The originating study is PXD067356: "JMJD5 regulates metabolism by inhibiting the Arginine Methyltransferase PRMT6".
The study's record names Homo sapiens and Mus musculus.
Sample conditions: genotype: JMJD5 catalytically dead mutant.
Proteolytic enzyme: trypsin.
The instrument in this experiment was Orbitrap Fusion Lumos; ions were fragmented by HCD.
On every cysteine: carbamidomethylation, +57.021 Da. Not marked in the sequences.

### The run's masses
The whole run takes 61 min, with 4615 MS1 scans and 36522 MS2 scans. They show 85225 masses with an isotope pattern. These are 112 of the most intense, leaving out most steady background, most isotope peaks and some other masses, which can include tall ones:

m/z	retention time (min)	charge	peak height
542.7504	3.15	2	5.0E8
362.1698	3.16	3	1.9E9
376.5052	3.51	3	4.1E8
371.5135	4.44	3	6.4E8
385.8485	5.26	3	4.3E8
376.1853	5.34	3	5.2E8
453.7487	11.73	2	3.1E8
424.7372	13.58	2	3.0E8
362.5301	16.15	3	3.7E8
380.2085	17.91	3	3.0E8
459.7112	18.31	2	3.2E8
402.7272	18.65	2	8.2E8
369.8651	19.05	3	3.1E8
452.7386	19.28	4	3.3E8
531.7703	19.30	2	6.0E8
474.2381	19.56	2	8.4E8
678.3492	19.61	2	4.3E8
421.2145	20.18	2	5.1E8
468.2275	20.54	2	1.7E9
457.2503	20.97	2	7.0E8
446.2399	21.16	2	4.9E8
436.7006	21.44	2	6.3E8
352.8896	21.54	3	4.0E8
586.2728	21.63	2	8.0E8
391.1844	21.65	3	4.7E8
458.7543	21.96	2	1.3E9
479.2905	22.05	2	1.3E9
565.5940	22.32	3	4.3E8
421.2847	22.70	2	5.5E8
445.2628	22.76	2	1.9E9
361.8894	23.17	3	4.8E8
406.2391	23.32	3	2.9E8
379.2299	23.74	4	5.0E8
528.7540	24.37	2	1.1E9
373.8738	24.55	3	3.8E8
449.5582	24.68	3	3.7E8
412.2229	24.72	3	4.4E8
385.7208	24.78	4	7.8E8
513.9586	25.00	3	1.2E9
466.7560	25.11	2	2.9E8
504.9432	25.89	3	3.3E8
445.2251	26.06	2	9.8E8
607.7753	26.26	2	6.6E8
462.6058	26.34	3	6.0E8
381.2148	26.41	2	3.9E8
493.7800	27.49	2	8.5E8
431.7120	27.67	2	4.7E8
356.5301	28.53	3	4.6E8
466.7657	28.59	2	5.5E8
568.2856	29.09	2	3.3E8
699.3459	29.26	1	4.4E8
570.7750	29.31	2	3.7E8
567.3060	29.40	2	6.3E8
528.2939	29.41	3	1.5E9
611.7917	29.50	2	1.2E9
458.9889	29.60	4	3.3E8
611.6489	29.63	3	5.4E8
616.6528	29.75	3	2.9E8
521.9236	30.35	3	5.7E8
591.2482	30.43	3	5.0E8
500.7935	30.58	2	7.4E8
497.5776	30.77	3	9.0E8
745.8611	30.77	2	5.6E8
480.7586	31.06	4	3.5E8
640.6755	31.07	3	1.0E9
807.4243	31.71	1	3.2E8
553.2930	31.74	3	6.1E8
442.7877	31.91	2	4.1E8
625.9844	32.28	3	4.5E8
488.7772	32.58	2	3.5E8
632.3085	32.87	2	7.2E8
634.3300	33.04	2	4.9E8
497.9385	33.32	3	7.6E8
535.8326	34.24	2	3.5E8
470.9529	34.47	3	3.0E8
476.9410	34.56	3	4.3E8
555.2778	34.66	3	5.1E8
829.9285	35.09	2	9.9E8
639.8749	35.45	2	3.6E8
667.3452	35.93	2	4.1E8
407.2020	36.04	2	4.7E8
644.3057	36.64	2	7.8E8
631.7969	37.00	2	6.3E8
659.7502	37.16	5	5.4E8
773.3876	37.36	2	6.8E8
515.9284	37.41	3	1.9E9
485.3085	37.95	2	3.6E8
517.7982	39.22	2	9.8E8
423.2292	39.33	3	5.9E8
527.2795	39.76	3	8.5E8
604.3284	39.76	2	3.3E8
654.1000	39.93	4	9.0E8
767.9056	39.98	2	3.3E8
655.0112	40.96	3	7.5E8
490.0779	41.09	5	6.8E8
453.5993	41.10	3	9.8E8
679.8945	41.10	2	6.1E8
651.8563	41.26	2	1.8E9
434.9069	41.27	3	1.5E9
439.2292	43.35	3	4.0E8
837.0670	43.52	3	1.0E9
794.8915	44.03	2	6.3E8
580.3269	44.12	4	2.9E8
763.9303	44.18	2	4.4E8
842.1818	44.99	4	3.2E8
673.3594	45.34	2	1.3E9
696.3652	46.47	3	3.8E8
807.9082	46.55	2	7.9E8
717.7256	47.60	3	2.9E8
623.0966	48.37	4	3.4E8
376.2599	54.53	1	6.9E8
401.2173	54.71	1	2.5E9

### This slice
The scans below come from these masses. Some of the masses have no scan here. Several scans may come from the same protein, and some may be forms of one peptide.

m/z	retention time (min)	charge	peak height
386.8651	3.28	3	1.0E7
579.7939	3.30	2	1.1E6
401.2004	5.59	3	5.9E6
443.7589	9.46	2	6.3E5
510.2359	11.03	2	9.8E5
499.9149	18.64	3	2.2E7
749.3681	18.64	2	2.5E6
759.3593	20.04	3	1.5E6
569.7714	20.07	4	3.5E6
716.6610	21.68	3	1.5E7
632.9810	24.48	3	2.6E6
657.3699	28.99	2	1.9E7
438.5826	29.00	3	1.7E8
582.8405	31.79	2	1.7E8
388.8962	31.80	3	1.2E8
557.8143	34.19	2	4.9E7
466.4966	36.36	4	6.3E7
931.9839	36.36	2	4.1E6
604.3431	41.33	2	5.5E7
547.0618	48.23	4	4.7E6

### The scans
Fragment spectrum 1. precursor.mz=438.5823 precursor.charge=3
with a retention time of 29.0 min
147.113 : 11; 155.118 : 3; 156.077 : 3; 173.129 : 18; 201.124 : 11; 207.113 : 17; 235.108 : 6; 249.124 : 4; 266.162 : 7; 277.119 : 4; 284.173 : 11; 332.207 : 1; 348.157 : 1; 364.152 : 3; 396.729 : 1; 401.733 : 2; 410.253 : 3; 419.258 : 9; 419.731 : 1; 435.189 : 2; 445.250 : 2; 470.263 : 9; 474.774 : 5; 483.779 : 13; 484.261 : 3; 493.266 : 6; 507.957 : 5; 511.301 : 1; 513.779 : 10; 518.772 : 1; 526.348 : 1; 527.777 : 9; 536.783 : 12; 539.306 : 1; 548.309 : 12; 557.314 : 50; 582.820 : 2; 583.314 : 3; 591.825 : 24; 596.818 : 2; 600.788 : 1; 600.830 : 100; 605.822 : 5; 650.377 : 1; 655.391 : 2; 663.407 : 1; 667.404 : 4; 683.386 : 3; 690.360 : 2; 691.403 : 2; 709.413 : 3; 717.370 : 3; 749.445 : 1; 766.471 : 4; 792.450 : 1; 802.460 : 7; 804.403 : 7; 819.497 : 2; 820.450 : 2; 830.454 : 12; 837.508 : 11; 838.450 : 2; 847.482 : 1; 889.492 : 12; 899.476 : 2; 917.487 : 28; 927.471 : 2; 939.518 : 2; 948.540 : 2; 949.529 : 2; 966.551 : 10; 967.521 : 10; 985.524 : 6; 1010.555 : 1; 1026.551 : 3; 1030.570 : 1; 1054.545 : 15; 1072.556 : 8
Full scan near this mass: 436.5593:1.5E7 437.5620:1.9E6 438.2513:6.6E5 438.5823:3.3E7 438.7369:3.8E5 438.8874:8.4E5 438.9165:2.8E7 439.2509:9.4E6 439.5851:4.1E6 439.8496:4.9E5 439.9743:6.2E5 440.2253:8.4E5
Best candidate: LSFEAVRNIHK (confidence 99%)
Source protein: Stromal interaction molecule 1 (STIM1, Q13586)
Matched peaks: 600.830 is y10^2, 557.314 is y9^2, 917.487 is b8, 591.825 is y10-H2O^2, 173.129 is a2, 207.113 is int SF-CO, 483.779 is y8^2, 889.492 is a8, 548.309 is y9-H2O^2, 284.173 is y2, 837.508 is y7, 201.124 is b2, 147.113 is y1, 966.551 is y8, 419.258 is y7^2, 266.162 is y2-H2O, 235.108 is int SF, 474.774 is y8-H2O^2, 249.124 is int FE-CO, 766.471 is y6, 667.404 is y5, 277.119 is int FE, 364.152 is int SFE, 899.476 is b8-H2O, 948.540 is y8-H2O, 949.529 is y8-NH3, 435.189 is int SFEA, 348.157 is int FEA, 511.301 is y4, 1030.570 is b9, 650.377 is y5-NH3, 749.445 is y6-NH3

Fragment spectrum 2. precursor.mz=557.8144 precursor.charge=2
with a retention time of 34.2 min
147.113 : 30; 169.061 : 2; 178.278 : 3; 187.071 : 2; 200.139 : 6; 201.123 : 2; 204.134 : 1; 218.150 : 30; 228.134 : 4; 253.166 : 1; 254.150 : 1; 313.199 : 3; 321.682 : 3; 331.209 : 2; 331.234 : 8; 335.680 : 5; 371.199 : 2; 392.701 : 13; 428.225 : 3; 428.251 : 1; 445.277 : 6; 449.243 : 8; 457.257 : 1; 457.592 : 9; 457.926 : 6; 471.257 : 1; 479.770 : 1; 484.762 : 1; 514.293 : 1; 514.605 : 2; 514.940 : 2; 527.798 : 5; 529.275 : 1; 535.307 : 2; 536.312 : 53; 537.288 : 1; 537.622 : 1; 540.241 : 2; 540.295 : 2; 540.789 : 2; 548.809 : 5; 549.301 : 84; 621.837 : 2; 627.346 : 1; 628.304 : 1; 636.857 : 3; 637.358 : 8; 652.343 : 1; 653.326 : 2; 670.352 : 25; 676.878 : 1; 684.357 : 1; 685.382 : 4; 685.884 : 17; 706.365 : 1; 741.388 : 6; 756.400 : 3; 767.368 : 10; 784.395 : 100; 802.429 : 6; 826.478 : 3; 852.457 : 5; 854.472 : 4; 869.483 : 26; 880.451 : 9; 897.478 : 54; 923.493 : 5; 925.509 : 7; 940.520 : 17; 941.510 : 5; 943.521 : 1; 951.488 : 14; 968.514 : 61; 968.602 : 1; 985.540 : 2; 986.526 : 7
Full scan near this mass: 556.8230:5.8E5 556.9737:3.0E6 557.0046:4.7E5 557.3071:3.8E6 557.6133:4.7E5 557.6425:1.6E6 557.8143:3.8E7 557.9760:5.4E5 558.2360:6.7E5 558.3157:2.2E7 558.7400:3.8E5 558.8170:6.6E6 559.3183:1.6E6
Best candidate: (+43.01)-LRDEINLAK (confidence 85%); anything else (confidence 15%)
Source protein: Stromal interaction molecule 1 (STIM1, Q13586)
Matched peaks: 784.395 is b6, 549.301 is p-NH3^2, 968.514 is b8, 897.478 is b7, 218.150 is y2, 147.113 is y1, 869.483 is a7, 670.352 is b5, 940.520 is y8-H2O, 951.488 is b8-NH3, 392.701 is b6^2, 767.368 is b6-NH3, 880.451 is b7-NH3, 331.234 is y3, 449.243 is b7^2, 802.429 is y7, 200.139 is y2-H2O, 445.277 is y4, 335.680 is b5^2, 548.809 is p-H2O^2, 941.510 is y8-NH3, 228.134 is int IN, 428.225 is b3, 313.199 is b2, 756.400 is a6, 540.241 is b4-NH3, 653.326 is b5-NH3, 201.123 is y2-NH3, 479.770 is y8^2, 471.257 is y8-NH3^2, 652.343 is b5-H2O, 428.251 is y4-NH3, 484.762 is b8^2

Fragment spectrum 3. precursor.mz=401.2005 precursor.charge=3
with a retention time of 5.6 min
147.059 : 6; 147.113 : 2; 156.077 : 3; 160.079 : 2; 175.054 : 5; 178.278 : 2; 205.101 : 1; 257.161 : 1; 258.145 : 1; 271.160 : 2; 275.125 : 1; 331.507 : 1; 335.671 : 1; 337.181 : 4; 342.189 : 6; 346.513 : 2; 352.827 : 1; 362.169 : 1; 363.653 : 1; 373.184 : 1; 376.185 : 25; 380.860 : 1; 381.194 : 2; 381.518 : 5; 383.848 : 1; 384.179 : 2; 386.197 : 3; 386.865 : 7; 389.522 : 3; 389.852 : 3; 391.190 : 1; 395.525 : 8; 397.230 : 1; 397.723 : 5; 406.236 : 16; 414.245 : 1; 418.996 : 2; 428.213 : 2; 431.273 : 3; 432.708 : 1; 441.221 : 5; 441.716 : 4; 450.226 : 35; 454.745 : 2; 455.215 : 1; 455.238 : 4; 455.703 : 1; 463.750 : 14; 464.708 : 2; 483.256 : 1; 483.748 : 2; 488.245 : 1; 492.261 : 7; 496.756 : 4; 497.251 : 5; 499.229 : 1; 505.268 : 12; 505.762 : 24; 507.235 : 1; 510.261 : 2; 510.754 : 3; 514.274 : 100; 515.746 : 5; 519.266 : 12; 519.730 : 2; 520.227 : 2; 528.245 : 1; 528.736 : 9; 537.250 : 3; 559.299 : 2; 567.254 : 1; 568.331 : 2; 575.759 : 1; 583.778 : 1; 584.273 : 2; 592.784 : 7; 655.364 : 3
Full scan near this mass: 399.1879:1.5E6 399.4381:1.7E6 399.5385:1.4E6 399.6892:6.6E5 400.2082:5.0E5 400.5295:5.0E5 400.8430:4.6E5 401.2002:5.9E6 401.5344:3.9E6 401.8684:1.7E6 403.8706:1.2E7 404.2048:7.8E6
Best candidate: (+43.01)-MTDRSHRQK (confidence 90%)
Source protein: Stromal interaction molecule 1 (STIM1, Q13586)
Matched peaks: 514.274 is y8^2, 505.762 is y8-NH3^2, 406.236 is y6^2, 463.750 is y7^2, 505.268 is y8-H2O^2, 395.525 is p-NH3^3, 147.059 is a1, 175.054 is b1, 397.723 is y6-NH3^2, 455.238 is y7-NH3^2, 655.364 is y5, 431.273 is y3, 520.227 is b8-NH3^2 13C, 519.730 is b8-NH3^2, 568.331 is y4, 271.160 is y6^3, 454.745 is y7-H2O^2, 147.113 is y1, 258.145 is y2-NH3, 373.184 is int TDR, 414.245 is y3-NH3, 528.245 is b8^2, 455.703 is b7-NH3^2, 397.230 is y6-H2O^2, 257.161 is y2-H2O

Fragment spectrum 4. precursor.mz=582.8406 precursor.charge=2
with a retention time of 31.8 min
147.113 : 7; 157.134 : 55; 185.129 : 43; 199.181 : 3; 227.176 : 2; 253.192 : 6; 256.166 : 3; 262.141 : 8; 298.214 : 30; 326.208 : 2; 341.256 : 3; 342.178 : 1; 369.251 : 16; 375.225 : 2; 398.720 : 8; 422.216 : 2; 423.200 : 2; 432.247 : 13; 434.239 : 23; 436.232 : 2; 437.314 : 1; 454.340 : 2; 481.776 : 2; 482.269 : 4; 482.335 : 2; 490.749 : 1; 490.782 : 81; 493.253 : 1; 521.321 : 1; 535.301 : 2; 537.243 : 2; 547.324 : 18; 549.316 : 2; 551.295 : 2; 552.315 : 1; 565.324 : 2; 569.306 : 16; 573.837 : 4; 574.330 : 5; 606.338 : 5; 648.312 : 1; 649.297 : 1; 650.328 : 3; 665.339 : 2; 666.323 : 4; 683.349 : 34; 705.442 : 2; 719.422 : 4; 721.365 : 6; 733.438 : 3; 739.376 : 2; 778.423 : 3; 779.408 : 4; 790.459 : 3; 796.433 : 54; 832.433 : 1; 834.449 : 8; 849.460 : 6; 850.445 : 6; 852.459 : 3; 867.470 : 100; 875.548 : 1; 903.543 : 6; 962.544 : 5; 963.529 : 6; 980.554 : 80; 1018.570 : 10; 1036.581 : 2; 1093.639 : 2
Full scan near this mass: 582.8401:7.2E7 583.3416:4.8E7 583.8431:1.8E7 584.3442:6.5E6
Best candidate: ALLALNHGLDK (confidence 99%)
Source protein: Stromal interaction molecule 1 (STIM1, Q13586)
Matched peaks: 867.470 is y8, 490.782 is y9^2, 980.554 is y9, 157.134 is a2, 796.433 is y7, 185.129 is b2, 683.349 is y6, 298.214 is b3, 434.239 is y8^2, 547.324 is y10^2, 369.251 is b4, 569.306 is y5, 432.247 is y4, 1018.570 is b10, 262.141 is y2, 398.720 is y7^2, 147.113 is y1, 903.543 is b9, 849.460 is y8-H2O, 850.445 is y8-NH3, 963.529 is y9-NH3, 574.330 is p-NH3^2, 962.544 is y9-H2O, 666.323 is y6-NH3, 779.408 is y7-NH3, 482.269 is y9-NH3^2, 573.837 is p-H2O^2, 341.256 is a4, 733.438 is b7, 790.459 is b8, 199.181 is int LL-CO, 778.423 is y7-H2O, 482.335 is b5, 481.776 is y9-H2O^2, 454.340 is a5, 422.216 is int LNHG, 227.176 is int LL, 375.225 is y3, 436.232 is int ALNH, 1093.639 is y10, 423.200 is int HGLD, 705.442 is a7, 665.339 is y6-H2O, 551.295 is y5-H2O, 875.548 is a9, 342.178 is y6^2

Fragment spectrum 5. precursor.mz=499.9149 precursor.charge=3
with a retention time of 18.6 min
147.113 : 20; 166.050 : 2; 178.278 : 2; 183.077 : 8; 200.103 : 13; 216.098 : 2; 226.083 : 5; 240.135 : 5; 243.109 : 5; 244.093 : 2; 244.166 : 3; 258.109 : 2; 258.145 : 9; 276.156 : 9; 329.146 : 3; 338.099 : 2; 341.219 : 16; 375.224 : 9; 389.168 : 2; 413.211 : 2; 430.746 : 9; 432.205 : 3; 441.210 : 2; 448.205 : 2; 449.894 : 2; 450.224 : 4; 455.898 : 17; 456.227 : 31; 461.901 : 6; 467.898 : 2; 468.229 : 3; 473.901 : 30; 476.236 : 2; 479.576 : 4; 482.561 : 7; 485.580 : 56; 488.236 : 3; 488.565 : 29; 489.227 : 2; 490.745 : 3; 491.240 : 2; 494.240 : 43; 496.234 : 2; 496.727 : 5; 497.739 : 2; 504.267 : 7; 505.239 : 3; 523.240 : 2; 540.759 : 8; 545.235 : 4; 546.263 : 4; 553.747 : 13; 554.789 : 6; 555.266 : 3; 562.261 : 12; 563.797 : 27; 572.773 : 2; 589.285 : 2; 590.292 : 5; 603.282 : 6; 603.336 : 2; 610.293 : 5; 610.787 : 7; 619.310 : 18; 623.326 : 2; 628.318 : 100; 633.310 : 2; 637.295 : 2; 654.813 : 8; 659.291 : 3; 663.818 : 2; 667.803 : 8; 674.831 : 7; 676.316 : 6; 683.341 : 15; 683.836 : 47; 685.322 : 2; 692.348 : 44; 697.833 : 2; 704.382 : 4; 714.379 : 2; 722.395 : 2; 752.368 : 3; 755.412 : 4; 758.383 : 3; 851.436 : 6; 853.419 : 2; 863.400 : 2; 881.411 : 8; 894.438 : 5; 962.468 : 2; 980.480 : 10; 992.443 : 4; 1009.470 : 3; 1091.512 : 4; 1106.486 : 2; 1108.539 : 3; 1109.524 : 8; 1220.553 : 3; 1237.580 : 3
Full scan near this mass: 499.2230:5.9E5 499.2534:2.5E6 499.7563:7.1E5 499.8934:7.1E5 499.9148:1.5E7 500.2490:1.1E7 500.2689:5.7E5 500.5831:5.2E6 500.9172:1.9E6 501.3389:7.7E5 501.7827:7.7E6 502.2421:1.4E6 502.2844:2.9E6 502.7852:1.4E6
Best candidate: (+43.01)-AQEEHRTVEVEK (confidence 85%); anything else (confidence 15%)
Source protein: Stromal interaction molecule 1 (STIM1, Q13586)
Matched peaks: 628.318 is y10^2, 683.836 is y11-NH3^2, 692.348 is y11^2, 494.240 is p-NH3^3, 563.797 is y9^2, 147.113 is y1, 619.310 is y10-H2O^2, 683.341 is y11-H2O^2, 553.747 is b9-NH3^2, 562.261 is b9^2, 258.145 is y2-H2O, 430.746 is y7^2, 375.224 is y3, 276.156 is y2, 667.803 is b11-NH3^2, 504.267 is y4, 554.789 is y9-H2O^2, 603.282 is b10-NH3^2, 461.901 is y11^3, 676.316 is b11^2, 226.083 is b2-NH3, 243.109 is b2, 704.382 is y6, 489.227 is b8-NH3^2, 603.336 is y5, 258.109 is int QE, 497.739 is b8^2, 389.168 is b6-NH3^2, 1106.486 is b9-NH3, 448.205 is b7^2

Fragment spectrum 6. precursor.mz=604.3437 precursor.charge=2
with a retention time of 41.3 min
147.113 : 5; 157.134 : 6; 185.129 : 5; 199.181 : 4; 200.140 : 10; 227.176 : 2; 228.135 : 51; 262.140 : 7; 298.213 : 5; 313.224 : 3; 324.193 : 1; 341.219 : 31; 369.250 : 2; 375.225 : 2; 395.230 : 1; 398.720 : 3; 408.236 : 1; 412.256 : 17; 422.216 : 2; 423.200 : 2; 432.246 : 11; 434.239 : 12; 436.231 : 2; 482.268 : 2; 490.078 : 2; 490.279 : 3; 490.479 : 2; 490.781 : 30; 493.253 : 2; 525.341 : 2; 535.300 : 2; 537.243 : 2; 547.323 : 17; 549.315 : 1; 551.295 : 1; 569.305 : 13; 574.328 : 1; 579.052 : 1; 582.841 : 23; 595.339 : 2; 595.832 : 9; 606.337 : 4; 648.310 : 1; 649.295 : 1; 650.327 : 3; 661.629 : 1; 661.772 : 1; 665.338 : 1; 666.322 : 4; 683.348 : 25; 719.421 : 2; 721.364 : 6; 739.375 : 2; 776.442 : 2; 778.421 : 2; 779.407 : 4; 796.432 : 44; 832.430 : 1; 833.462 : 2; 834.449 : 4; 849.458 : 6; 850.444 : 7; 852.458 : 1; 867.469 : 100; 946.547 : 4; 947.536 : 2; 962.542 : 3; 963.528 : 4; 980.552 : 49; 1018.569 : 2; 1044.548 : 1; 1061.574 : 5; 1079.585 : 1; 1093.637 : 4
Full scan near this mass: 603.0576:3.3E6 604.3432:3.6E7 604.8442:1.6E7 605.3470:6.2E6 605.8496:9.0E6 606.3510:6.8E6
Against scan 4, this peptide measures about 43.01 Da heavier. Shared peaks include scan 4's y7, y7^2, y8, y8^2, y9, y9^2, y10 and y10^2. Moved by the same mass: scan 4's b2 to 228.135, b3 to 341.219, b4 to 412.256, b5 to 525.341, b7 to 776.442.
Best candidate: (+43.01)-ALLALNHGLDK (confidence 80%); anything else (confidence 20%)
Source protein: Stromal interaction molecule 1 (STIM1, Q13586), if the peptide is right
Matched peaks: 867.469 is y8, 228.135 is b2, 980.552 is y9, 796.432 is y7, 341.219 is b3, 490.781 is y9^2, 683.348 is y6, 547.323 is y10^2, 412.256 is b4, 569.305 is y5, 434.239 is y8^2, 432.246 is y4, 200.140 is a2, 595.832 is p-NH3^2, 262.140 is y2, 850.444 is y8-NH3, 849.458 is y8-H2O, 157.134 is int LA-CO, 1061.574 is b10, 185.129 is int LA, 298.213 is int LLA, 147.113 is y1, 1093.637 is y10, 946.547 is b9, 963.528 is y9-NH3, 779.407 is y7-NH3, 199.181 is int LL-CO, 666.322 is y6-NH3, 398.720 is y7^2, 962.542 is y9-H2O, 313.224 is a3, 227.176 is int LL, 595.339 is p-H2O^2, 833.462 is b8, 525.341 is b5, 778.421 is y7-H2O, 776.442 is b7, 375.225 is y3, 422.216 is int LNHG, 436.231 is int ALNH, 482.268 is y9-NH3^2, 423.200 is int HGLD, 551.295 is y5-H2O, 665.338 is y6-H2O, 1044.548 is b10-NH3

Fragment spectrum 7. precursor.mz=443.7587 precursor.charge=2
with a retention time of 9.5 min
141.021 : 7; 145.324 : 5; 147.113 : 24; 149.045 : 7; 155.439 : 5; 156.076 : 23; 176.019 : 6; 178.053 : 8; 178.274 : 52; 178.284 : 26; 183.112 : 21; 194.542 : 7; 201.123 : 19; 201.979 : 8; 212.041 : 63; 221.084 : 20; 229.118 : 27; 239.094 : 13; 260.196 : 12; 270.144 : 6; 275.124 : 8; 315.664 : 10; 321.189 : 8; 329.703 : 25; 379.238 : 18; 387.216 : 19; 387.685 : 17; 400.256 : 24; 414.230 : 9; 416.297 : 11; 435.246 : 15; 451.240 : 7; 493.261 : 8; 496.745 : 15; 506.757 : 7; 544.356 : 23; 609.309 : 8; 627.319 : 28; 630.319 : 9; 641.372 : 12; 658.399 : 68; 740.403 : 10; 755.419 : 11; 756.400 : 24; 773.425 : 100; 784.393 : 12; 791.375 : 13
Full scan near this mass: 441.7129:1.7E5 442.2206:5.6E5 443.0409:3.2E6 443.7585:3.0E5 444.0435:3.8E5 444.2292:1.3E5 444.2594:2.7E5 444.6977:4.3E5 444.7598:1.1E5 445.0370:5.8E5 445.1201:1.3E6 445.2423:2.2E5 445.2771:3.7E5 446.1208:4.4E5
Best candidate: LDNQRLK (confidence 99%)
Source protein: Importin subunit alpha-3 (KPNA4, O00629)
Matched peaks: 773.425 is y6, 658.399 is y5, 627.319 is b5, 229.118 is b2, 329.703 is y5^2, 756.400 is y6-NH3, 147.113 is y1, 544.356 is y4, 201.123 is a2, 387.216 is y6^2, 435.246 is p-NH3^2, 260.196 is y2, 641.372 is y5-NH3, 416.297 is y3, 755.419 is y6-H2O, 740.403 is b6, 609.309 is b5-H2O, 321.189 is y5-NH3^2

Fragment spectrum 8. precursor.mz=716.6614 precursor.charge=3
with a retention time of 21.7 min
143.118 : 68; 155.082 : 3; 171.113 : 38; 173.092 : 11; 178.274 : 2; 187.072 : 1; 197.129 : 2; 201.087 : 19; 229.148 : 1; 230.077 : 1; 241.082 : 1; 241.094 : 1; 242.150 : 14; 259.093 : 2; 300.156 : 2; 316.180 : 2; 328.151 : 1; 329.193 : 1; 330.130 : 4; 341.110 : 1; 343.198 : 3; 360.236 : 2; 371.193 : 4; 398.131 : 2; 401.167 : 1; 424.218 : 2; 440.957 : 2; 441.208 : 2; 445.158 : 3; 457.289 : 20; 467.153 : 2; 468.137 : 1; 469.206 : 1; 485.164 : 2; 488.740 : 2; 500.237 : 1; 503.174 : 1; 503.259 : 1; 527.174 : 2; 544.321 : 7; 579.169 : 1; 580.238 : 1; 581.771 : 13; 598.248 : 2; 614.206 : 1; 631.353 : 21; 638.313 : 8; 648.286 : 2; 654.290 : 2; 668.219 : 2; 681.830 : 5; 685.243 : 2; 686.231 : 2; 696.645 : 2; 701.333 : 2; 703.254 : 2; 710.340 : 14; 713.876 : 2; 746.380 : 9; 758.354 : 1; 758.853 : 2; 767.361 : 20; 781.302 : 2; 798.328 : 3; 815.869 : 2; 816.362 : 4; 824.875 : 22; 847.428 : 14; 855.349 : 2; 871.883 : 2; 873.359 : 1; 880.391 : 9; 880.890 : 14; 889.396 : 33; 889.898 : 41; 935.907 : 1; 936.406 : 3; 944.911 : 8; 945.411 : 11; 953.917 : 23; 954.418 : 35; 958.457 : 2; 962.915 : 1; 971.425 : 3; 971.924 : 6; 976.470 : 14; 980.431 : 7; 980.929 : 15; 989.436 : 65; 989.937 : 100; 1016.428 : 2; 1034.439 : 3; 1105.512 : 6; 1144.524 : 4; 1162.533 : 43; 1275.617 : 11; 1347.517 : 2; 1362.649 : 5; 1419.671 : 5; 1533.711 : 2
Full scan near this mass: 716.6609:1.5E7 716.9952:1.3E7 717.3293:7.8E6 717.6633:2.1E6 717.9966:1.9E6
Best candidate: AVAEEDNGSIGEETDSSPGRK (confidence 99%)
Source protein: Stromal interaction molecule 1 (STIM1, Q13586)
Matched peaks: 989.937 is y19^2 13C, 143.118 is a2, 989.436 is y19^2, 1162.533 is y11, 889.898 is y17^2 13C, 171.113 is b2, 954.418 is y18^2 13C, 889.396 is y17^2, 953.917 is y18^2, 824.875 is y16^2, 631.353 is y6, 457.289 is y4, 767.361 is y15^2, 201.087 is int AE, 980.929 is y19-NH3^2, 242.150 is b3, 976.470 is y9, 710.340 is y14^2, 880.890 is y17-NH3^2, 847.428 is y8, 581.771 is y11^2, 945.411 is y18-NH3^2, 1275.617 is y12, 173.092 is int AE-CO, 746.380 is y7, 880.391 is y17-H2O^2, 944.911 is y18-H2O^2, 638.313 is y12^2, 544.321 is y5, 980.431 is y19-H2O^2, 1105.512 is y10, 1419.671 is y14, 681.830 is y13^2, 1362.649 is y13, 330.130 is int AEE, 816.362 is y16-NH3^2, 1144.524 is y11-H2O, 371.193 is b4, 343.198 is a4, 155.082 is int PG, 445.158 is int AEED, 758.853 is y15-NH3^2, 488.740 is y9^2, 958.457 is y9-H2O, 259.093 is int EE, 424.218 is y8^2, 300.156 is int VAE, 815.869 is y16-H2O^2, 1533.711 is y15, 316.180 is y6^2, 855.349 is b9-H2O, 701.333 is y14-H2O^2, 360.236 is y3, 500.237 is b5, 241.082 is int EE-H2O, 873.359 is b9, 187.072 is int GE, 758.354 is y15-H2O^2, 230.077 is int DN, 229.148 is y4^2

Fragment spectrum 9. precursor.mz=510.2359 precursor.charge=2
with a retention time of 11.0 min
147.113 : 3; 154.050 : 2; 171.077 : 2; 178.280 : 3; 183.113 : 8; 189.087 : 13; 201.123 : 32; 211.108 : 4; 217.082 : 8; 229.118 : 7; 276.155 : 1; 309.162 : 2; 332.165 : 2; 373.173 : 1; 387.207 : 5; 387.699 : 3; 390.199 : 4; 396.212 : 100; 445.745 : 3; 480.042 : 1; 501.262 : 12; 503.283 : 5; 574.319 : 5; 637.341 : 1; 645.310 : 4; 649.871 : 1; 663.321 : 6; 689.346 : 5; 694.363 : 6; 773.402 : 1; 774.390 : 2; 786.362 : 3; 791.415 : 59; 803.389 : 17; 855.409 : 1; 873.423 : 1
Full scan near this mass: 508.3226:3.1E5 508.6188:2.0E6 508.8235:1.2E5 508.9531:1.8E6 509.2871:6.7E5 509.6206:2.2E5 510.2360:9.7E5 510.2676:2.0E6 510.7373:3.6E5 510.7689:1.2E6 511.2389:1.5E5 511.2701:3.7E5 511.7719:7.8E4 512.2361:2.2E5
Best candidate: SENDALNEK (confidence 99%)
Source protein: Microtubule-associated tumor suppressor 1 (MTUS1, Q9ULD2)
Matched peaks: 803.389 is y7, 189.087 is a2, 217.082 is b2, 689.346 is y6, 574.319 is y5, 503.283 is y4, 390.199 is y3, 147.113 is y1, 786.362 is y7-NH3, 373.173 is y3-NH3, 276.155 is y2
Further peaks fit a co-eluting peptide: EVPGNRGYK, charge 2, m/z 510.27; its peaks: 229.118 is b2, 637.341 is y5, 694.363 is y6, 791.415 is y7, 873.423 is b8

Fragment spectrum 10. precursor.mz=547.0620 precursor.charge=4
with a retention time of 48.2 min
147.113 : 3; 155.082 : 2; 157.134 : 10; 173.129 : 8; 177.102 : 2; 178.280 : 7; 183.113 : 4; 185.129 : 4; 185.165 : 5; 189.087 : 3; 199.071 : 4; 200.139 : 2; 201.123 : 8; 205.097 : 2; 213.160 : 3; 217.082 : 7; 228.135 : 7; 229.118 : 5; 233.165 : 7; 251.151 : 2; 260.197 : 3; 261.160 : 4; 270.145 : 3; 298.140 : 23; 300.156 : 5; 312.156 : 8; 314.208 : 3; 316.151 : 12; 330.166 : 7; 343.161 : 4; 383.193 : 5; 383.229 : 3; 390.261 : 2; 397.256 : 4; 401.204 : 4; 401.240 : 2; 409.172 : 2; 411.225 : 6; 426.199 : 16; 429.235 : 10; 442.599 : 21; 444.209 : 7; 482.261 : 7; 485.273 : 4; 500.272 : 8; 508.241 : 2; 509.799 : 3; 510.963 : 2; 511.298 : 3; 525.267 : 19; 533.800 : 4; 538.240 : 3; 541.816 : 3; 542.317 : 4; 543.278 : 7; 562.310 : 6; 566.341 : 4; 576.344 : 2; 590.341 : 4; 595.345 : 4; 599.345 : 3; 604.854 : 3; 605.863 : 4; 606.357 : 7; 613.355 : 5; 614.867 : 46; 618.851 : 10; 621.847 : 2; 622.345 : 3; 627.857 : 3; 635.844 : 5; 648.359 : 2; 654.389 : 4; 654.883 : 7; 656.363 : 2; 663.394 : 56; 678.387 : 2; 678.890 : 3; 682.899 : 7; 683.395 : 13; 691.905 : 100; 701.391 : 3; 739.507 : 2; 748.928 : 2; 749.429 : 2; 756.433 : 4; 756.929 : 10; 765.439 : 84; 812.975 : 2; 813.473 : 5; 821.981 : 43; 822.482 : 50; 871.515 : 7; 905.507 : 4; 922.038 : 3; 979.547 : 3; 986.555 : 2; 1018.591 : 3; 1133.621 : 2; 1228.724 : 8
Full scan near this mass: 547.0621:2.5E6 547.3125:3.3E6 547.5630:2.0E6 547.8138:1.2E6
Best candidate: (+43.01)-ALDTVLFGPPLLTRHNHLK (confidence 80%); anything else (confidence 20%)
Source protein: Stromal interaction molecule 1 (STIM1, Q13586), if the peptide is right
Matched peaks: 691.905 is y12^2, 765.439 is y13^2, 663.394 is y11^2, 822.482 is y14^2 13C, 614.867 is y10^2, 821.981 is y14^2, 298.140 is int DTV-H2O, 442.599 is y11^3, 525.267 is b5-H2O, 426.199 is b4-H2O, 683.395 is y12-NH3^2, 316.151 is int DTV, 429.235 is int LDTV, 756.929 is y13-NH3^2, 312.156 is int LDT-H2O, 173.129 is int TV-CO, 1228.724 is y10, 201.123 is int TV, 233.165 is int LF-CO, 871.515 is y15^2, 654.883 is y11-NH3^2, 330.166 is int LDT, 543.278 is b5, 228.135 is b2, 444.209 is b4, 682.899 is y12-H2O^2, 217.082 is int DT, 606.357 is y10-NH3^2, 185.165 is int VL-CO, 813.473 is y14-NH3^2, 229.118 is int LD, 756.433 is y13-H2O^2, 199.071 is int DT-H2O, 905.507 is y7, 183.113 is int TV-H2O, 566.341 is y9^2, 654.389 is y11-H2O^2, 397.256 is y3, 261.160 is int LF, 343.161 is b3, 605.863 is y10-H2O^2, 260.197 is y2, 213.160 is int VL, 511.298 is y4, 147.113 is y1, 1018.591 is y8, 189.087 is int DT-CO, 979.547 is y17^2, 922.038 is y16^2, 509.799 is y8^2, 314.208 is int TVL, 656.363 is b6, 205.097 is int FG, 155.082 is int GP, 648.359 is y5, 251.151 is int HL, 812.975 is y14-H2O^2, 177.102 is int FG-CO, 200.139 is a2

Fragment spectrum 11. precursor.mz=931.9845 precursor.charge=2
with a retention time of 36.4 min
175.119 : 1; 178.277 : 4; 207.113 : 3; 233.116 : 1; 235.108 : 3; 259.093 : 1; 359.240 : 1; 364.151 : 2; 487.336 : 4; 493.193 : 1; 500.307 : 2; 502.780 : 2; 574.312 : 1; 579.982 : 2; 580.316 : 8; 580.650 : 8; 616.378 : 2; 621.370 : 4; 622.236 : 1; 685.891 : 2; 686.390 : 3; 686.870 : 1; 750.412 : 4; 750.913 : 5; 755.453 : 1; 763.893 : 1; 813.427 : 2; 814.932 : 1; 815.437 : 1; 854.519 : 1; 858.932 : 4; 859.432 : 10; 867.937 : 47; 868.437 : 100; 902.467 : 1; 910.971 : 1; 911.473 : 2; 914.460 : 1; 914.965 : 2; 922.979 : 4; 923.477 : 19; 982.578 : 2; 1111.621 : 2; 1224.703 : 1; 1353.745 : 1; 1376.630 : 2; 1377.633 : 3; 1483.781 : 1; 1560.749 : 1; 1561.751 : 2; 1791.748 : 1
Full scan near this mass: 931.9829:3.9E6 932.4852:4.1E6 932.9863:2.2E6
Best candidate: YAEEELEQVREALRK (confidence 99%)
Source protein: Stromal interaction molecule 1 (STIM1, Q13586)
Matched peaks: 923.477 is p-NH3^2, 750.913 is y12^2 13C, 922.979 is p-H2O^2, 750.412 is y12^2, 858.932 is b14^2, 621.370 is y10^2, 487.336 is y4, 207.113 is a2, 686.390 is y11^2 13C, 235.108 is b2, 1377.633 is b11 13C, 500.307 is y8^2, 685.891 is y11^2, 1561.751 is b13 13C, 1111.621 is y9-NH3, 982.578 is y8-NH3, 1376.630 is b11, 616.378 is y5, 364.151 is b3, 755.453 is y6-NH3, 1224.703 is y10-NH3, 1353.745 is y11-NH3, 622.236 is b5, 493.193 is b4, 1560.749 is b13, 815.437 is y13^2 13C, 854.519 is y7-NH3, 814.932 is y13^2

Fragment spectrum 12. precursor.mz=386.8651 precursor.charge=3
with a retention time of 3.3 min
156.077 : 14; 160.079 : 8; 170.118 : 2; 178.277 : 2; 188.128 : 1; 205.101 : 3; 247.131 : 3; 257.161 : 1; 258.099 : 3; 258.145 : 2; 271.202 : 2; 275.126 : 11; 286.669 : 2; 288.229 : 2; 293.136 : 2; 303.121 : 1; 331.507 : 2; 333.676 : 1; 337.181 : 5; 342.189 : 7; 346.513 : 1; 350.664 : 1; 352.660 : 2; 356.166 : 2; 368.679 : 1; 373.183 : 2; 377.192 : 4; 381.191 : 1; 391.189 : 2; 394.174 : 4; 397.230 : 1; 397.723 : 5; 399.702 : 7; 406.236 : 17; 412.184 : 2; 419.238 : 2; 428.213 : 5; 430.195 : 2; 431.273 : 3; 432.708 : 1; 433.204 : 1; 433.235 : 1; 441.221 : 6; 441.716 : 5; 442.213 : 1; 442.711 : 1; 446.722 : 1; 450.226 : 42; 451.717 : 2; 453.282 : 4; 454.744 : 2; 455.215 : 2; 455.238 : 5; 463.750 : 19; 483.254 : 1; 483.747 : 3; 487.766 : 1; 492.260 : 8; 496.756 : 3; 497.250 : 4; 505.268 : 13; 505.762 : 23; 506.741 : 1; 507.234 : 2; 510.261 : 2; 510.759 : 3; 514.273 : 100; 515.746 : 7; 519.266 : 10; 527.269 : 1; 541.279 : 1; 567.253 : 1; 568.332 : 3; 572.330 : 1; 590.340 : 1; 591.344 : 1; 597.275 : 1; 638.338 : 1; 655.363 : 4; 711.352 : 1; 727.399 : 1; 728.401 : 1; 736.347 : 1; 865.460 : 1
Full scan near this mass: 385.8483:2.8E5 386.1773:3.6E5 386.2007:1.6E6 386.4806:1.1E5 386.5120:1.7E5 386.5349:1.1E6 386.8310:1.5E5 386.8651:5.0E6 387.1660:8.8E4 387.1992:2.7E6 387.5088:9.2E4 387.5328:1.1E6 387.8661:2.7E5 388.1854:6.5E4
Compared with scan 3, the neutral mass is about 43.01 Da lighter. Shared peaks include scan 3's y3, y4, y5, y6^2, y7^2 and y8^2. Moved by the same mass, divided by the ion's charge: that scan's b8^2 to 506.741.
Best candidate: MTDRSHRQK (confidence 99%)
Source protein: Stromal interaction molecule 1 (STIM1, Q13586)
Matched peaks: 514.273 is y8^2, 505.762 is y8-NH3^2, 463.750 is y7^2, 406.236 is y6^2, 505.268 is y8-H2O^2, 397.723 is y6-NH3^2, 455.238 is y7-NH3^2, 655.363 is y5, 205.101 is a2, 568.332 is y4, 431.273 is y3, 373.183 is int TDR, 258.145 is y2-NH3, 454.744 is y7-H2O^2, 442.711 is b7^2, 381.191 is p-NH3^3, 638.338 is y5-NH3, 506.741 is b8^2, 397.230 is y6-H2O^2, 257.161 is y2-H2O

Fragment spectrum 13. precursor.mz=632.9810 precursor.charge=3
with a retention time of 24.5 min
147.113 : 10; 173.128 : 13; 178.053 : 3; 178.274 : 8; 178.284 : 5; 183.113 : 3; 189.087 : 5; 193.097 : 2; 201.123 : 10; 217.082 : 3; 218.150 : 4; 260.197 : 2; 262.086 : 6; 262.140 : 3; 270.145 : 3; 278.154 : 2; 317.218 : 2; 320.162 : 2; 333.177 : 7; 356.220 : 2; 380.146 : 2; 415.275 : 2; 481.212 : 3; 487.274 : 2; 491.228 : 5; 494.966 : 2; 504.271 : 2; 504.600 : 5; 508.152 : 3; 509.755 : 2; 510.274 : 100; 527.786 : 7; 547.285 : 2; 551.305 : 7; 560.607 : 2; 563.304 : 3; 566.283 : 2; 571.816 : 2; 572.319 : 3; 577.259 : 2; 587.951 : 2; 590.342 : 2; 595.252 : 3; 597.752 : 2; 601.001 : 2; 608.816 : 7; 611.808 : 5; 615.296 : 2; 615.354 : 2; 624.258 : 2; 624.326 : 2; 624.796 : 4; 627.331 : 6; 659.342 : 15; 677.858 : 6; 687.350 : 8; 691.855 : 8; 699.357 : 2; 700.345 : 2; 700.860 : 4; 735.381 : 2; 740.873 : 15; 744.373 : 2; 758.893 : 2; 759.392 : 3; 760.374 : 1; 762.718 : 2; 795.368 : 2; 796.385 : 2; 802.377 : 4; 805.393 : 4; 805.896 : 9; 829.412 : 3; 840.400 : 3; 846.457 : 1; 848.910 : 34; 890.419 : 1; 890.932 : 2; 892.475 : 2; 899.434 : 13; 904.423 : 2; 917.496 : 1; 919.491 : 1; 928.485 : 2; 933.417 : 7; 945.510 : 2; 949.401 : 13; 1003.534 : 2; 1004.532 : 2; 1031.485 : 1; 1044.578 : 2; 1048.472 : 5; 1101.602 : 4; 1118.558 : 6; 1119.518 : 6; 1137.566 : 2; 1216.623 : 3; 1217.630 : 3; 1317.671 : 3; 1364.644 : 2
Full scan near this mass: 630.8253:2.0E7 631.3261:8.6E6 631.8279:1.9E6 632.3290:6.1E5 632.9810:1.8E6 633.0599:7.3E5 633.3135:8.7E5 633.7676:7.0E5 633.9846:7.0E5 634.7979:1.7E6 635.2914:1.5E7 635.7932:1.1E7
Best candidate: VTSEYTDGSQQRLVGEK (confidence 99%)
Source protein: Microtubule-associated tumor suppressor 1 (MTUS1, Q9ULD2)
Matched peaks: 848.910 is y15^2, 659.342 is y12^2, 740.873 is y13^2, 173.128 is a2, 899.434 is y16^2, 147.113 is y1, 201.123 is b2, 333.177 is y3, 551.305 is y10^2, 608.816 is y11^2, 1101.602 is y10, 805.393 is y14^2, 270.145 is b3-H2O, 183.113 is b2-H2O, 1317.671 is y12, 840.400 is y15-NH3^2, 1217.630 is y11 13C, 1216.623 is y11, 380.146 is int SEY, 1044.578 is y9, 796.385 is y14-H2O^2

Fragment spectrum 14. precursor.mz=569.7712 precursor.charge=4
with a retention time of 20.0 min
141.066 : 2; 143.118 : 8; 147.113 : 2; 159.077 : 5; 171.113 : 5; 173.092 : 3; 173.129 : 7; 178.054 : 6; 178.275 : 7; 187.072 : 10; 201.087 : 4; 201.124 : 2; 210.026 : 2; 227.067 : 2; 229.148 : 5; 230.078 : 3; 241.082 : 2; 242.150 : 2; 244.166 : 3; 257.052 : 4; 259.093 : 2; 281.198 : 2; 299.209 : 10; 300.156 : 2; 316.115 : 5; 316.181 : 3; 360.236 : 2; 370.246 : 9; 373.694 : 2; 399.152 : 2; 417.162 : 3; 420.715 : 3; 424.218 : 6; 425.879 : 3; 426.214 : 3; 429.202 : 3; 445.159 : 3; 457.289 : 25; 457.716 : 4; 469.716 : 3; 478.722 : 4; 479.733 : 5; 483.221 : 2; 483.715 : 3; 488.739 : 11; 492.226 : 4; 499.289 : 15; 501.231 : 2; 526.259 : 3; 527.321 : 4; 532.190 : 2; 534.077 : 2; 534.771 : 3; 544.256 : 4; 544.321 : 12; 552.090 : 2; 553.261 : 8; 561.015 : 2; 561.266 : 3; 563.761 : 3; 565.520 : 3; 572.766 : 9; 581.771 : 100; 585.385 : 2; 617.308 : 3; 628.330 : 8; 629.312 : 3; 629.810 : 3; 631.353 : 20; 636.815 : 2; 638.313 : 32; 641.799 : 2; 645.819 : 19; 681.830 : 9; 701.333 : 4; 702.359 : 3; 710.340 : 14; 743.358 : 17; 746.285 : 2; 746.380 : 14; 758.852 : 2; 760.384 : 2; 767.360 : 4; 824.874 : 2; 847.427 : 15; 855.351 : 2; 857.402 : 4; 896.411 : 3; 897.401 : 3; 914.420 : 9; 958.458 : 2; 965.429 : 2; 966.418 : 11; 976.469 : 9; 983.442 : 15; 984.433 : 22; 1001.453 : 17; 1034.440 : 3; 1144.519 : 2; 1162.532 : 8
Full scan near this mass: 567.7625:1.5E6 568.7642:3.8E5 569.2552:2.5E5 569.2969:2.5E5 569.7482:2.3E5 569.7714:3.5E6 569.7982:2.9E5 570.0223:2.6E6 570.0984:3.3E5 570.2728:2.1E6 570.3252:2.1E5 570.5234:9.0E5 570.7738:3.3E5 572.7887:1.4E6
Relative to scan 8, this peptide measures about 128.09 Da heavier. Shared peaks include that scan's y9^2, y11, y11^2, y12^2, y13^2, y14^2, y15^2 and y16^2. Moved by the same mass: scan 8's b2 to 299.209 (b3 here), b3 to 370.246 (b4 here), b4 to 499.289 (b5 here), b5 to 628.330 (b6 here), b9 to 1001.453 (b10 here).
Best candidate: KAVAEEDNGSIGEETDSSPGRK (confidence 99%)
Source protein: Stromal interaction molecule 1 (STIM1, Q13586)
Matched peaks: 581.771 is y11^2, 638.313 is y12^2, 457.289 is y4, 984.433 is b10-NH3, 631.353 is y6, 1001.453 is b10, 743.358 is b7, 847.427 is y8, 983.442 is b10-H2O, 499.289 is b5, 710.340 is y14^2, 746.380 is y7, 544.321 is y5, 488.739 is y9^2, 299.209 is b3, 187.072 is int GE, 914.420 is b9, 681.830 is y13^2, 370.246 is b4, 572.766 is y11-H2O^2, 976.469 is y9, 143.118 is int AV-CO, 1162.532 is y11, 628.330 is b6, 553.261 is y10^2, 173.129 is int SI-CO, 424.218 is y8^2, 159.077 is int GE-CO, 316.115 is int GEE, 479.733 is y9-H2O^2, 229.148 is y4^2, 171.113 is int AV, 457.716 is b9^2, 201.087 is int AE, 767.360 is y15^2, 544.256 is y10-H2O^2, 701.333 is y14-H2O^2, 492.226 is b10-H2O^2, 857.402 is b8, 897.401 is b9-NH3, 429.202 is b8^2, 173.092 is int AE-CO, 426.214 is y12^3 13C, 896.411 is b9-H2O, 445.159 is int AEED, 316.181 is y6^2, 629.810 is y12-H2O^2 13C, 230.078 is int DN, 629.312 is y12-H2O^2, 565.520 is p-NH3^4, 417.162 is int GEET, 425.879 is y12^3, 1144.519 is y11-H2O, 201.124 is int SI, 281.198 is b3-H2O, 824.874 is y16^2, 958.458 is y9-H2O, 300.156 is int VAE, 147.113 is y1, 641.799 is b13-H2O^2, 360.236 is y3, 242.150 is int AVA, 241.082 is int EE-H2O, 501.231 is b10^2, 758.852 is y15-NH3^2, 259.093 is int EE, 373.694 is y7^2

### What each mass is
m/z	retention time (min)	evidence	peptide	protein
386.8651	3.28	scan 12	MTDRSHRQK	STIM1
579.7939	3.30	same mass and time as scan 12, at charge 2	MTDRSHRQK	STIM1
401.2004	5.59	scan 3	(+43.01)-MTDRSHRQK	STIM1
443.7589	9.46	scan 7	LDNQRLK	KPNA4
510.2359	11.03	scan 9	SENDALNEK	MTUS1
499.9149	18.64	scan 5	(+43.01)-AQEEHRTVEVEK	STIM1
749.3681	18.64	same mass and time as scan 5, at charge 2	(+43.01)-AQEEHRTVEVEK	STIM1
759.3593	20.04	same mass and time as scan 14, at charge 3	KAVAEEDNGSIGEETDSSPGRK	STIM1
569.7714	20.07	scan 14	KAVAEEDNGSIGEETDSSPGRK	STIM1
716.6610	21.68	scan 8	AVAEEDNGSIGEETDSSPGRK	STIM1
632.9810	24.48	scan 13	VTSEYTDGSQQRLVGEK	MTUS1
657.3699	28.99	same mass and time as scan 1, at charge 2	LSFEAVRNIHK	STIM1
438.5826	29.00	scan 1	LSFEAVRNIHK	STIM1
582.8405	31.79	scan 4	ALLALNHGLDK	STIM1
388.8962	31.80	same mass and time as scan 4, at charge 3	ALLALNHGLDK	STIM1
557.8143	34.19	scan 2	(+43.01)-LRDEINLAK	STIM1
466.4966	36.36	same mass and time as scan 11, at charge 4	YAEEELEQVREALRK	STIM1
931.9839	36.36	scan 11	YAEEELEQVREALRK	STIM1
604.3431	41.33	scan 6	(+43.01)-ALLALNHGLDK (uncertain)	STIM1, if the peptide is right
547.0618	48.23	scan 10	(+43.01)-ALDTVLFGPPLLTRHNHLK (uncertain)	STIM1, if the peptide is right

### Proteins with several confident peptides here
- Scans 1, 2, 3, 4, 5, 8, 11, 12 and 14: 8 peptides of Stromal interaction molecule 1 (STIM1, Q13586). These scans cover residues 63-73, 181-189, 268-279, 286-294, 316-330, 582-592 and 651-672 of its 685 residues. Scans 6 and 10 may belong here too.
- Scans 9 and 13: 2 peptides of Microtubule-associated tumor suppressor 1 (MTUS1, Q9ULD2). These scans cover residues 271-287 and 1104-1112 of its 1270 residues.